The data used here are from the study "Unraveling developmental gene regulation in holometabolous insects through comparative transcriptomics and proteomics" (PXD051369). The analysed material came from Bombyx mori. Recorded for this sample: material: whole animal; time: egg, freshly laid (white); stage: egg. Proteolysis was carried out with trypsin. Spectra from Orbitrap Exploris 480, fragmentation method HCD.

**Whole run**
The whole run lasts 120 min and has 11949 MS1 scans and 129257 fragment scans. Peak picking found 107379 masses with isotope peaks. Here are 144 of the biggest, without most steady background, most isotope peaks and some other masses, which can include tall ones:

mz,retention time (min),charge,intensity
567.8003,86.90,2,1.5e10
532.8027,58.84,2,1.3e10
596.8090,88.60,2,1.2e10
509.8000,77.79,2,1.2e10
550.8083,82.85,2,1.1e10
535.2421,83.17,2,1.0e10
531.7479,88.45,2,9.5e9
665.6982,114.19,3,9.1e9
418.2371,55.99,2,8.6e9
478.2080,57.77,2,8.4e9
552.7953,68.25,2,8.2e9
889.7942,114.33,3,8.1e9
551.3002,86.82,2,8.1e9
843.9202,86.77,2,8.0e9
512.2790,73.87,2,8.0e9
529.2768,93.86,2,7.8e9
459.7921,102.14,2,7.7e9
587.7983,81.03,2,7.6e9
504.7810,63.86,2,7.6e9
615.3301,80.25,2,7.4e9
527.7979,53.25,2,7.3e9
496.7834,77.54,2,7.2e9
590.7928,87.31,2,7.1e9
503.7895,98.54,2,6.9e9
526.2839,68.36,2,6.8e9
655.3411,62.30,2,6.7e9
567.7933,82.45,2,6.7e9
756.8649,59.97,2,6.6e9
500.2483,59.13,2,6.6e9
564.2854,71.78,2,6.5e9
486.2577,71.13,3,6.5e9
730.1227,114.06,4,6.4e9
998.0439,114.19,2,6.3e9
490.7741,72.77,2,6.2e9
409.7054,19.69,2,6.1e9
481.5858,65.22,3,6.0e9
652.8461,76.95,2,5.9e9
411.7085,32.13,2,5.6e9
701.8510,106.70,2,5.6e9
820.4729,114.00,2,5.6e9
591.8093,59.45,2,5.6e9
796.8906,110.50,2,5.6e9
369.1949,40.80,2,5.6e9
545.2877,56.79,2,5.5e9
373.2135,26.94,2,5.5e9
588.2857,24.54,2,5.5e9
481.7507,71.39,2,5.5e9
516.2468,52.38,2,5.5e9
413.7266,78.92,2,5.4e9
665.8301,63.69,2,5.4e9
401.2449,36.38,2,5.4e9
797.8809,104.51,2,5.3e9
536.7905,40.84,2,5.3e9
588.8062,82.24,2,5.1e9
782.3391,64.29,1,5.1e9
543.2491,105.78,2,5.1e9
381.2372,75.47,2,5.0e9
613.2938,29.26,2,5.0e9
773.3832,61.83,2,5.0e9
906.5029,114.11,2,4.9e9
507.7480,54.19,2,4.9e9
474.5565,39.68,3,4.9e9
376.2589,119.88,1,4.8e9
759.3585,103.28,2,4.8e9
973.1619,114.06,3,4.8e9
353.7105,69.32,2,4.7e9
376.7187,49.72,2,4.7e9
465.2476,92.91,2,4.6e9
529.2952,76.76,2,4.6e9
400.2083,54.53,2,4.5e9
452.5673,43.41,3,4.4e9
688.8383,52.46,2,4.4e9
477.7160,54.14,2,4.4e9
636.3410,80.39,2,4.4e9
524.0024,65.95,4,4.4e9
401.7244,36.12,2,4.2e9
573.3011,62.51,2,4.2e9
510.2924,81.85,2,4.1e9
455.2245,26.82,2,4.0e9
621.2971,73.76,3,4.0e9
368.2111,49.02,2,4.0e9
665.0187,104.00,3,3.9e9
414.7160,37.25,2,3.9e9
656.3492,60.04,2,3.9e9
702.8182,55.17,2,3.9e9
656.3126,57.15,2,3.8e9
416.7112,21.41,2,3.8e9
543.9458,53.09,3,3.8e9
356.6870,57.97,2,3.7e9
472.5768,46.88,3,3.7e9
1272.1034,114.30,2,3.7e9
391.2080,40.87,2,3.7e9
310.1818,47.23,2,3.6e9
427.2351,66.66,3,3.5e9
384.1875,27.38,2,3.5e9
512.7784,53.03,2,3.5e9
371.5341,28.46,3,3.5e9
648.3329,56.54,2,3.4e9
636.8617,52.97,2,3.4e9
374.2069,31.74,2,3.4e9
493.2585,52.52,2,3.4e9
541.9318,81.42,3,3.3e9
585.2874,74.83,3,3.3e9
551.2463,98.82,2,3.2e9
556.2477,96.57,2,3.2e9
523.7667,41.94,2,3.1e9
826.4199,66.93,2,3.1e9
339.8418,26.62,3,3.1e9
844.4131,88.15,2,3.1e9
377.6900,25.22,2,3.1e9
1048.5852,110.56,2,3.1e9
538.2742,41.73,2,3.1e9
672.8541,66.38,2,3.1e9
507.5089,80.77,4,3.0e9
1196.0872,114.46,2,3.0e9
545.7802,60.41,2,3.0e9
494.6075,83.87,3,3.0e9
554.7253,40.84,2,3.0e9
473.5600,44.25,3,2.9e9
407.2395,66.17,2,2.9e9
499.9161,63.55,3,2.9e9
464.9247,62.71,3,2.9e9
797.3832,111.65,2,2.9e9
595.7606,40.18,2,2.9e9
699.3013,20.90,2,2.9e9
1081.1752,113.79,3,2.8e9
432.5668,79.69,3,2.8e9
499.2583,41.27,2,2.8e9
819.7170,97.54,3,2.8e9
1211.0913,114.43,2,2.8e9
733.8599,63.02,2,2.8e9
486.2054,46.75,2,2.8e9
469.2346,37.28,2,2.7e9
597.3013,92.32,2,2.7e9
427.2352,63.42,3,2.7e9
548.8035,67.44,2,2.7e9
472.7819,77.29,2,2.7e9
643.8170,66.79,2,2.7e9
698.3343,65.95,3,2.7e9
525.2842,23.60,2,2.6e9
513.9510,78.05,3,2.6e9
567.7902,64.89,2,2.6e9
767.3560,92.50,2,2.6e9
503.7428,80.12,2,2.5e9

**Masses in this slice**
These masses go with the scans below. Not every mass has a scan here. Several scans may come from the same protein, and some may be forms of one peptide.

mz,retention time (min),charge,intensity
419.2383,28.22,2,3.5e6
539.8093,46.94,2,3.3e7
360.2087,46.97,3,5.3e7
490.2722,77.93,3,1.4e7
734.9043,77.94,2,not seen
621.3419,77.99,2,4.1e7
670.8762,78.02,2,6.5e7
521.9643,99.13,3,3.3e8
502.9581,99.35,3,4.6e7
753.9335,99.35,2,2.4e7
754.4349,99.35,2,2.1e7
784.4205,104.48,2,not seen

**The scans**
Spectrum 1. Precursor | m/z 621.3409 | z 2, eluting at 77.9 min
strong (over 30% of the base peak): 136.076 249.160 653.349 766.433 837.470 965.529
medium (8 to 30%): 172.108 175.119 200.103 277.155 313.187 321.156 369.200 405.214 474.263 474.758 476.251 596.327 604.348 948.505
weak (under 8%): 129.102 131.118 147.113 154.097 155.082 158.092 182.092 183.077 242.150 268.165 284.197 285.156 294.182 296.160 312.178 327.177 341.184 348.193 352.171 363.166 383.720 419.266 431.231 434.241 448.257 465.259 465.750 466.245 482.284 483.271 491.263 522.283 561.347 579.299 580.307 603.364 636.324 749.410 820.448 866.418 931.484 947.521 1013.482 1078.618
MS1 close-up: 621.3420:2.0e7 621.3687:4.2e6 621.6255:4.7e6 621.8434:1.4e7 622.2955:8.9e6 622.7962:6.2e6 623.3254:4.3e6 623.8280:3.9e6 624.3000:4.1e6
Candidate: YIQAIGNLGHR
Probability: 0.99
Source protein: Vitellogenin (VG, Q27309)
What each peak is: a2 249.16 | y6 653.35 | imm(Y) 136.08 | y8 837.47 | y9 965.53 | y7 766.43 | y1 175.12 | b3 405.21 | b2 277.16 | y9-NH3++ 474.76 | y9-NH3 948.51 | b4 476.25 | internal-QA 200.10 | y3 369.20 | internal-IQA 313.19 | y5 596.33 | internal-QA-CO 172.11 | internal-IQ 242.15 | y4 482.28 | y6-NH3 636.32 | y9++ 483.27 | y2 312.18 | y8-NH3 820.45 | y7-NH3 749.41 | y1-NH3 158.09 | y6++ 327.18 | y7++ 383.72 | a4 448.26 | y5-NH3 579.30 | y10 1078.62 | internal-IGN 285.16 | y3-NH3 352.17 | y4-NH3 465.26

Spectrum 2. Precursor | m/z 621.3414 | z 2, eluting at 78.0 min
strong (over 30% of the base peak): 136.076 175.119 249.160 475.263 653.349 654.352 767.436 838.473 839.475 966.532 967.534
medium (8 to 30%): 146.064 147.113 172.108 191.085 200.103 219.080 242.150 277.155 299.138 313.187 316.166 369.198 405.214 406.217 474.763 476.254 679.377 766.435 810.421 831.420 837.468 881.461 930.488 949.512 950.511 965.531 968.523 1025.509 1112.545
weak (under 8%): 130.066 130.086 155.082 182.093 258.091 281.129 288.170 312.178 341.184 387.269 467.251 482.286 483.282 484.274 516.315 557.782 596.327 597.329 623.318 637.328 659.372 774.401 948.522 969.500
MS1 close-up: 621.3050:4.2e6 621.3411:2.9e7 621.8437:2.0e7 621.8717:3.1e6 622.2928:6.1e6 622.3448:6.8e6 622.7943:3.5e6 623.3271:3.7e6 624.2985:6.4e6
Same precursor as scan 1 and at about the same time. The peaks in common include that scan's y2, y3, y4, y5, y6, y7, y8 and y9.
Candidate: YIQAIGNLGHR
Probability: 0.99
Source protein: Vitellogenin (VG, Q27309)
What each peak is: imm(Y) 136.08 | a2 249.16 | y6 653.35 | y1 175.12 | b3 405.21 | b2 277.16 | y8 837.47 | y9-NH3++ 474.76 | y7 766.44 | b4 476.25 | internal-IQA 313.19 | y3 369.20 | y9 965.53 | internal-AIG 242.15 | y5 596.33 | y4 482.29 | y2 312.18

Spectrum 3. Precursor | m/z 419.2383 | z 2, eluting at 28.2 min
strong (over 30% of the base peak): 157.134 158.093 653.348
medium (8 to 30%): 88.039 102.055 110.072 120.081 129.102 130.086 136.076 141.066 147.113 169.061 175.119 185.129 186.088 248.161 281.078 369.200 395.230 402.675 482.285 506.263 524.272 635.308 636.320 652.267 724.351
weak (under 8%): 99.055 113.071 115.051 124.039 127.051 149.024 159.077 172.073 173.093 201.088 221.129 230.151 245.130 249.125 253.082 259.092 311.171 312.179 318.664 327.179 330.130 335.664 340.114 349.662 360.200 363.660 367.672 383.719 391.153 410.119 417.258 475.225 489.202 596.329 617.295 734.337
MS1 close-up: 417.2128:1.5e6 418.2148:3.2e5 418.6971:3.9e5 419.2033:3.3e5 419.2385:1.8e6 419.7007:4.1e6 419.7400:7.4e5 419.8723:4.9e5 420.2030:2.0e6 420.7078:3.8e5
Relative to scan 1, the neutral mass is about 404.21 Da lighter. Shared peaks include that scan's y1, y2, y3, y4, y5, y6, y6++ and y7++.
Candidate: AIGNLGHR
Probability: 0.99
Source protein: Vitellogenin (VG, Q27309)
What each peak is: a2 157.13 | y6 653.35 | y1-NH3 158.09 | y1 175.12 | b2 185.13 | y3 369.20 | y6-NH3 636.32 | imm(H) 110.07 | y4 482.29 | y5 596.33 | y6-NH3++ 318.66 | y6++ 327.18 | y2 312.18 | y7++ 383.72 | internal-GN 172.07

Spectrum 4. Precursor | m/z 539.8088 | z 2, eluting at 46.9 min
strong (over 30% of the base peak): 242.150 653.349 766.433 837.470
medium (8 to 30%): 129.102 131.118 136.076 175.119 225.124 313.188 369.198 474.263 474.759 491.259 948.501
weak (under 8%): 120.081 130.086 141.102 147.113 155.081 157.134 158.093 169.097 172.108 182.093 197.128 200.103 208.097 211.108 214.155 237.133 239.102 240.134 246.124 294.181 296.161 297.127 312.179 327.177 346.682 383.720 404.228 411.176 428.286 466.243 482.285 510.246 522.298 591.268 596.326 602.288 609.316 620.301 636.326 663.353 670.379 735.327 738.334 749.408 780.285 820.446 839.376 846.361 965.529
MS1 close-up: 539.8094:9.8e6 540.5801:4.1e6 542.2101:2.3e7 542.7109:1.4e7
Compared with scan 1, this peptide measures about 163.06 Da lighter. Shared peaks include scan 1's y4, y5, y6, y6++, y7, y7++, y8 and y9. Moved by the same mass: scan 1's b3 to 242.15 (b2 here), b4 to 313.19 (b3 here).
Candidate: IQAIGNLGHR
Probability: 0.99
Source protein: Vitellogenin (VG, Q27309)
What each peak is: y8 837.47 | y6 653.35 | b2 242.15 | y7 766.43 | b3 313.19 | y1 175.12 | b2-NH3 225.12 | y9-NH3++ 474.76 | y9-NH3 948.50 | y3 369.20 | y8-NH3 820.45 | y9 965.53 | y5 596.33 | internal-QA 200.10 | y4 482.29 | y6-NH3 636.33 | internal-QA-CO 172.11 | a2 214.16 | b3-NH3 296.16 | y2 312.18 | y7-NH3 749.41 | y7++ 383.72 | y6++ 327.18 | y1-NH3 158.09

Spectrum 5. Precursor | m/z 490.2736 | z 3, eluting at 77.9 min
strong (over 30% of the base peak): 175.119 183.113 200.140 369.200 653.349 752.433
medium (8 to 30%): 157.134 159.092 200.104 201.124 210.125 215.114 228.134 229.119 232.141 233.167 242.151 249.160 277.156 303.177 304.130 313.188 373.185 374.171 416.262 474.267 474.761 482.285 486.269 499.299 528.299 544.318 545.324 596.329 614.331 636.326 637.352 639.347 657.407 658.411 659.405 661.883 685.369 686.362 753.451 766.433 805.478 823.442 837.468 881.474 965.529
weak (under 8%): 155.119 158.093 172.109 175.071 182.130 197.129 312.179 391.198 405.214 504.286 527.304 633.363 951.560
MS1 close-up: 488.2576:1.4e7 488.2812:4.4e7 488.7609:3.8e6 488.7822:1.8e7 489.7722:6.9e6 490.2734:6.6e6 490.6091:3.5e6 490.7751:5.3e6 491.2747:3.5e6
Against scan 2, this peptide measures about 227.13 Da heavier. Shared peaks include scan 2's y2, y3, y4, y5, y6, y7, y8 and y9. Shifted by that mass: scan 2's b2 to 504.29 (b4 here).
Candidate: QVYIQAIGNLGHR
Probability: 0.99
Source protein: Vitellogenin (VG, Q27309)
What each peak is: y6 653.35 | y1 175.12 | a2 200.14 | y3 369.20 | internal-YI-CO 249.16 | y8 837.47 | y7 766.43 | b5-H2O 614.33 | y6-NH3 636.33 | y5 596.33 | internal-IQ 242.15 | y4 482.29 | b3-H2O 373.19 | b6-H2O 685.37 | y9 965.53 | b4-H2O 486.27 | b2 228.13 | b3-NH3 374.17 | b2-H2O 210.13 | internal-IQA 313.19 | internal-YI 277.16 | internal-QA 200.10 | internal-YIQ 405.21 | b3 391.20 | b4 504.29 | y1-NH3 158.09 | internal-QA-CO 172.11 | y2 312.18

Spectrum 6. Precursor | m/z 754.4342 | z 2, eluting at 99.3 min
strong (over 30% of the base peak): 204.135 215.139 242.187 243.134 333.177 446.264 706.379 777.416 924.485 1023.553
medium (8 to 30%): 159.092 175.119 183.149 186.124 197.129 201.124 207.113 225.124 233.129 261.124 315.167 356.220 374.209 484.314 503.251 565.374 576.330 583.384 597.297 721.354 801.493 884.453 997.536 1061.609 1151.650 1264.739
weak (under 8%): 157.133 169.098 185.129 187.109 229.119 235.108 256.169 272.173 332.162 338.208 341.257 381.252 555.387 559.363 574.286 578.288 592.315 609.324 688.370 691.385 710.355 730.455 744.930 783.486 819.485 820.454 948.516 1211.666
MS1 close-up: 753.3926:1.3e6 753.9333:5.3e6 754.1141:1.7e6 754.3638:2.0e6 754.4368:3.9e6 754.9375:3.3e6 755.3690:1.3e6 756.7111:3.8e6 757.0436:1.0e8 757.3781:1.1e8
Candidate: EILKVFAPYLEGK at M+1
Probability: 0.99
Source protein: Vitellogenin (VG, Q27309)
What each peak is: a2 215.14 | y6 706.38 | b2 243.13 | y8 924.49 | y2 204.14 | y9 1023.55 | internal-LK 242.19 | y7 777.42 | y4 446.26 | y3 333.18 | y10 1151.65 | y3-H2O 315.17 | b5 583.38 | b5-H2O 565.37 | internal-PYLE 503.25 | internal-PY 261.12 | internal-PYL 374.21 | b3 356.22 | b2-H2O 225.12 | b7 801.49 | y2-H2O 186.12 | b9 1061.61 | y11 1264.74 | y10++ 576.33 | internal-PY-CO 233.13 | b4 484.31 | y6-H2O 688.37 | internal-LKV 341.26 | b7-H2O 783.49 | y5 609.32 | b6 730.46 | b3-H2O 338.21 | y2-NH3 187.11 | internal-AP 169.10 | a5 555.39 | parent-H2O++ 744.93 | internal-APY 332.16

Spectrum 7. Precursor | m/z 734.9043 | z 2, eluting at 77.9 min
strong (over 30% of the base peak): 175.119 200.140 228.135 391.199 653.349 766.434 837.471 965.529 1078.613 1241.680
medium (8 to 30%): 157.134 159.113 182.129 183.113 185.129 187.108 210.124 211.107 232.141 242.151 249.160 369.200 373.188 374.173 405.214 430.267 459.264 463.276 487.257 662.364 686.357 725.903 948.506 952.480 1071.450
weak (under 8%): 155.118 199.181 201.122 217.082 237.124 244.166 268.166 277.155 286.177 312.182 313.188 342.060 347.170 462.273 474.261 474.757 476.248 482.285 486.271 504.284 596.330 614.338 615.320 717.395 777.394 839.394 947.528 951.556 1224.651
The same neutral mass as scan 5, at another charge and at about the same time. Shared peaks include scan 5's y2, y3, y4, y5, y6, y7, y8 and y9.
Candidate: QVYIQAIGNLGHR
Probability: 0.99
Source protein: Vitellogenin (VG, Q27309)
What each peak is: y9 965.53 | a2 200.14 | y8 837.47 | y11 1241.68 | y6 653.35 | b2 228.14 | y7 766.43 | y10 1078.61 | b3 391.20 | y1 175.12 | b3-H2O 373.19 | y9-NH3 948.51 | b2-H2O 210.12 | parent-H2O++ 725.90 | internal-YI-CO 249.16 | b3-NH3 374.17 | y12-NH3++ 662.36 | b2-NH3 211.11 | b4-NH3 487.26 | y3 369.20 | internal-IQ 242.15 | b6-NH3 686.36 | internal-AI-CO 157.13 | internal-AI 185.13 | internal-YIQ 405.21 | b4 504.28 | b4-H2O 486.27 | y9-NH3++ 474.76 | y5 596.33 | y11-NH3 1224.65 | y4 482.29 | internal-IQA 313.19 | internal-YI 277.16 | b5-NH3 615.32 | y2 312.18

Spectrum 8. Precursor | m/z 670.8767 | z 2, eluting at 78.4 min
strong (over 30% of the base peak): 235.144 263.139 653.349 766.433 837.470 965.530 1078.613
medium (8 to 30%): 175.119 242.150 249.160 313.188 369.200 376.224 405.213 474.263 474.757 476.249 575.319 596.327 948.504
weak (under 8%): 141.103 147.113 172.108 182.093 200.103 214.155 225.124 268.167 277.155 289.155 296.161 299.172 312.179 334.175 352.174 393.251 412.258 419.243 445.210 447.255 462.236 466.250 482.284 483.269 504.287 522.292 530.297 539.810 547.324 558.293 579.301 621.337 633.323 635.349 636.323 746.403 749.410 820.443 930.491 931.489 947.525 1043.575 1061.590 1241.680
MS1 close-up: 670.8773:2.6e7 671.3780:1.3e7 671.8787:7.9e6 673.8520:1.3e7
Compared with scan 2, this peptide measures about 99.07 Da heavier. The two peak together, so the shorter may have broken off the longer in the ion source. Recurring here: that scan's y2, y3, y4, y5, y6, y7, y8 and y9. Shifted by that mass: scan 2's b2 to 376.22 (b3 here), b3 to 504.29 (b4 here), b4 to 575.32 (b5 here).
Candidate: VYIQAIGNLGHR
Probability: 0.99
Source protein: Vitellogenin (VG, Q27309)
What each peak is: y8 837.47 | b2 263.14 | y9 965.53 | y6 653.35 | a2 235.14 | y7 766.43 | y10 1078.61 | internal-IQ 242.15 | y9-NH3 948.50 | y1 175.12 | internal-IQA 313.19 | y9-NH3++ 474.76 | y3 369.20 | internal-YI-CO 249.16 | b3 376.22 | internal-YIQ 405.21 | b5 575.32 | y5 596.33 | internal-YIQA 476.25 | y10++ 539.81 | internal-QA 200.10 | y9++ 483.27 | y8-NH3 820.44 | y4 482.28 | internal-YI 277.16 | y2 312.18 | y6-NH3 636.32 | b4 504.29 | y11 1241.68 | y11++ 621.34 | y7-NH3 749.41 | y10-NH3 1061.59 | a5 547.32 | y3-NH3 352.17 | b5-NH3 558.29 | internal-QA-CO 172.11 | internal-IQ-CO 214.16 | y5-NH3 579.30 | y8++ 419.24

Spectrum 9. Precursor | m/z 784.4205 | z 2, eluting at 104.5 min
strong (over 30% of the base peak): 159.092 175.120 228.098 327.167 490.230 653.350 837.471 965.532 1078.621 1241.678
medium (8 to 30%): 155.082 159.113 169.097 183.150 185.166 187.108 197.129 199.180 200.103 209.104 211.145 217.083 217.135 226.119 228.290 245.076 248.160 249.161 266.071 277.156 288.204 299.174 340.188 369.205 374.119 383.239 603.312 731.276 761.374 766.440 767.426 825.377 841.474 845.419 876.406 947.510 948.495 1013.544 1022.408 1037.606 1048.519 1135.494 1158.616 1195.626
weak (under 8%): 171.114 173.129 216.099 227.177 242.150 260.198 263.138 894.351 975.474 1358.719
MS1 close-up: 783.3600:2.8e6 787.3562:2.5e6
Against scan 5, this peptide measures about 99.03 Da heavier. The peaks in common include that scan's y1, y3, y6, y7, y8 and y9. Moved by the same mass: that scan's b2 to 327.17 (b3 here), b3 to 490.23 (b4 here), b4 to 603.31 (b5 here).
Candidate: [Formyl]-AQVYIQAIGNLGHR
Probability: 0.90
Source protein: Vitellogenin (VG, Q27309)
What each peak is: b3 327.17 | b2 228.10 | y9 965.53 | y1 175.12 | b4 490.23 | y10 1078.62 | y11 1241.68 | y8 837.47 | y6 653.35 | y7 766.44 | a3 299.17 | internal-YI-CO 249.16 | a2 200.10 | y9-NH3 948.50 | y3 369.21 | b5 603.31 | internal-YI 277.16 | internal-IG 171.11 | internal-VY 263.14 | internal-IQ 242.15

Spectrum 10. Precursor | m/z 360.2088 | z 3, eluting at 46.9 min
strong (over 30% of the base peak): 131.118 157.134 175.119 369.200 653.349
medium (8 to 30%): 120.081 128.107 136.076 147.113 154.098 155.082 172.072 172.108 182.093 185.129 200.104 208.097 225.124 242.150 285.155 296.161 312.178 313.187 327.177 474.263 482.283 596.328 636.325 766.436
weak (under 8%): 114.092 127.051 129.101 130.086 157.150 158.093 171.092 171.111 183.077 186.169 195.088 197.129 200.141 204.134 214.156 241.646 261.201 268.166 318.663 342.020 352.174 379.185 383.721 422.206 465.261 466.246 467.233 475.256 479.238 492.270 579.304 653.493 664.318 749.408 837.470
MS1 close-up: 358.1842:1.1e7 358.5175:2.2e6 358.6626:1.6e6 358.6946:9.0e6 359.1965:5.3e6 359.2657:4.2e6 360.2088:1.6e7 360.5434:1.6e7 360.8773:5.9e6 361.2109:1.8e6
Same neutral mass as scan 4, at another charge and at about the same time. Recurring here: that scan's y3, y4, y5, y6, y6++, y7, y7++ and y8.
Candidate: IQAIGNLGHR
Probability: 0.99
Source protein: Vitellogenin (VG, Q27309)
What each peak is: y6 653.35 | internal-AI-CO 157.13 | y3 369.20 | y1 175.12 | y6-NH3 636.33 | y4 482.28 | y7 766.44 | b2 242.15 | b3 313.19 | y5 596.33 | y2 312.18 | internal-QA-CO 172.11 | internal-AI 185.13 | b2-NH3 225.12 | internal-IGN 285.16 | internal-QA 200.10 | y6++ 327.18 | internal-GN 172.07 | b3-NH3 296.16 | y6-NH3++ 318.66 | internal-GH 195.09 | y5-NH3 579.30 | y7++ 383.72 | y8 837.47 | y1-NH3 158.09 | y7-NH3 749.41 | y4-NH3 465.26 | a2 214.16 | y3-NH3 352.17 | y4++ 241.65 | internal-IG 171.11

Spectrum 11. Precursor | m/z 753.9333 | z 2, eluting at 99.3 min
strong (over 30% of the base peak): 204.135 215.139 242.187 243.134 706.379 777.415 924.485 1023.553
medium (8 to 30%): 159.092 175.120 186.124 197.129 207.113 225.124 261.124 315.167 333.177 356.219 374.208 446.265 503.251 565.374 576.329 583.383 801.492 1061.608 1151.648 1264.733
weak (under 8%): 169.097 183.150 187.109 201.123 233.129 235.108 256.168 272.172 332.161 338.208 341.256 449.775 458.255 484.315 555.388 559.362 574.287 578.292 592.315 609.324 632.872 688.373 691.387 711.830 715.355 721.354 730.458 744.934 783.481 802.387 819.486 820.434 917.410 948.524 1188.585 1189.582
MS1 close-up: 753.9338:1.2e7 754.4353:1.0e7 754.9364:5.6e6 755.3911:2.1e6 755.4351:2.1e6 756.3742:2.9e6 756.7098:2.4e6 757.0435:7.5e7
Candidate: EILKVFAPYLEGK
Probability: 0.99
Source protein: Vitellogenin (VG, Q27309)
What each peak is: y6 706.38 | a2 215.14 | y8 924.49 | b2 243.13 | y9 1023.55 | internal-LK 242.19 | y2 204.14 | y7 777.42 | y10 1151.65 | y4 446.27 | y3 333.18 | y3-H2O 315.17 | b5 583.38 | b5-H2O 565.37 | internal-PYLE 503.25 | internal-PY 261.12 | internal-PYL 374.21 | y11 1264.73 | b2-H2O 225.12 | b7 801.49 | y2-H2O 186.12 | b3 356.22 | y10++ 576.33 | b9 1061.61 | internal-PY-CO 233.13 | y6-H2O 688.37 | b4 484.32 | internal-LKV 341.26 | b6 730.46 | y5 609.32 | parent-H2O++ 744.93 | b3-H2O 338.21 | y2-NH3 187.11 | b7-H2O 783.48 | y11++ 632.87 | internal-AP 169.10 | a5 555.39 | b8++ 449.78 | internal-APY 332.16

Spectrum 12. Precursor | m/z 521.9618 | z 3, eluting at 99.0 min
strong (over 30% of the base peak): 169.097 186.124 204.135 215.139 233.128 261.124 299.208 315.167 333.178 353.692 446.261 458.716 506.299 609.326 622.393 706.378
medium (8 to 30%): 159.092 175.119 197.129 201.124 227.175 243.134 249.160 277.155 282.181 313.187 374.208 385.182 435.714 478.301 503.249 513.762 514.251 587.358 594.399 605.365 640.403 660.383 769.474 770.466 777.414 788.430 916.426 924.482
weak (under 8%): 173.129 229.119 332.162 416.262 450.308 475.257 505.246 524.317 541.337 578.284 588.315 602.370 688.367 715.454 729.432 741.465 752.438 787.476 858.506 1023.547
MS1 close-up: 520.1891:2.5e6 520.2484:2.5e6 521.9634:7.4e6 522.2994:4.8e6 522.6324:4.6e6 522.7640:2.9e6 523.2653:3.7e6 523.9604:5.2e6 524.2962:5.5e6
Against scan 11, this peptide measures about 57.01 Da heavier. The peaks in common include scan 11's y2, y3, y4, y5, y6, y7, y8 and y9. Shifted by that mass: scan 11's b4 to 541.34, b5 to 640.40, b6 to 787.48, b7 to 858.51.
Candidate: EILK[Carbamidomethyl]VFAPYLEGK
Probability: 0.70
Source protein: Vitellogenin (VG, Q27309), if the peptide is right
What each peak is: y6 706.38 | y2-H2O 186.12 | b5-H2O 622.39 | y2 204.14 | y5 609.33 | y4 446.26 | internal-PY-CO 233.13 | a2 215.14 | internal-PY 261.12 | y6++ 353.69 | y3-H2O 315.17 | y3 333.18 | internal-AP 169.10 | internal-LK[Carbamidomethyl] 299.21 | internal-PYL 374.21 | internal-PYLE 503.25 | b5 640.40 | b2 243.13 | y7 777.41 | internal-YL-CO 249.16 | internal-IL 227.18 | y8 924.48 | internal-YL 277.16 | b6 787.48 | internal-APY 332.16 | y6-H2O 688.37 | y9 1023.55 | b7 858.51 | b4 541.34

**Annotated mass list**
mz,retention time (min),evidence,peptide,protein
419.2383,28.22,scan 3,AIGNLGHR,VG
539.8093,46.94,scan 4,IQAIGNLGHR,VG
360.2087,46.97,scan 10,IQAIGNLGHR,VG
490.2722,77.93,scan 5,QVYIQAIGNLGHR,VG
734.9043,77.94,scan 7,QVYIQAIGNLGHR,VG
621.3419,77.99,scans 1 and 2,YIQAIGNLGHR,VG
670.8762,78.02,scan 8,VYIQAIGNLGHR,VG
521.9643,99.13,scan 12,EILK[Carbamidomethyl]VFAPYLEGK (uncertain),"VG, if the peptide is right"
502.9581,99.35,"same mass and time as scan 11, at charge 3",EILKVFAPYLEGK,VG
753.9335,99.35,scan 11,EILKVFAPYLEGK,VG
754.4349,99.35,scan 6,EILKVFAPYLEGK at M+1,VG
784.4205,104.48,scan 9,[Formyl]-AQVYIQAIGNLGHR,VG

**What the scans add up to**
- Scans 1, 2, 3, 4, 5, 6, 7, 8, 9, 10 and 11: 7 peptides of Vitellogenin (VG, Q27309). These scans cover residues 634-660 of its 1782 residues. Scan 12 may belong here too.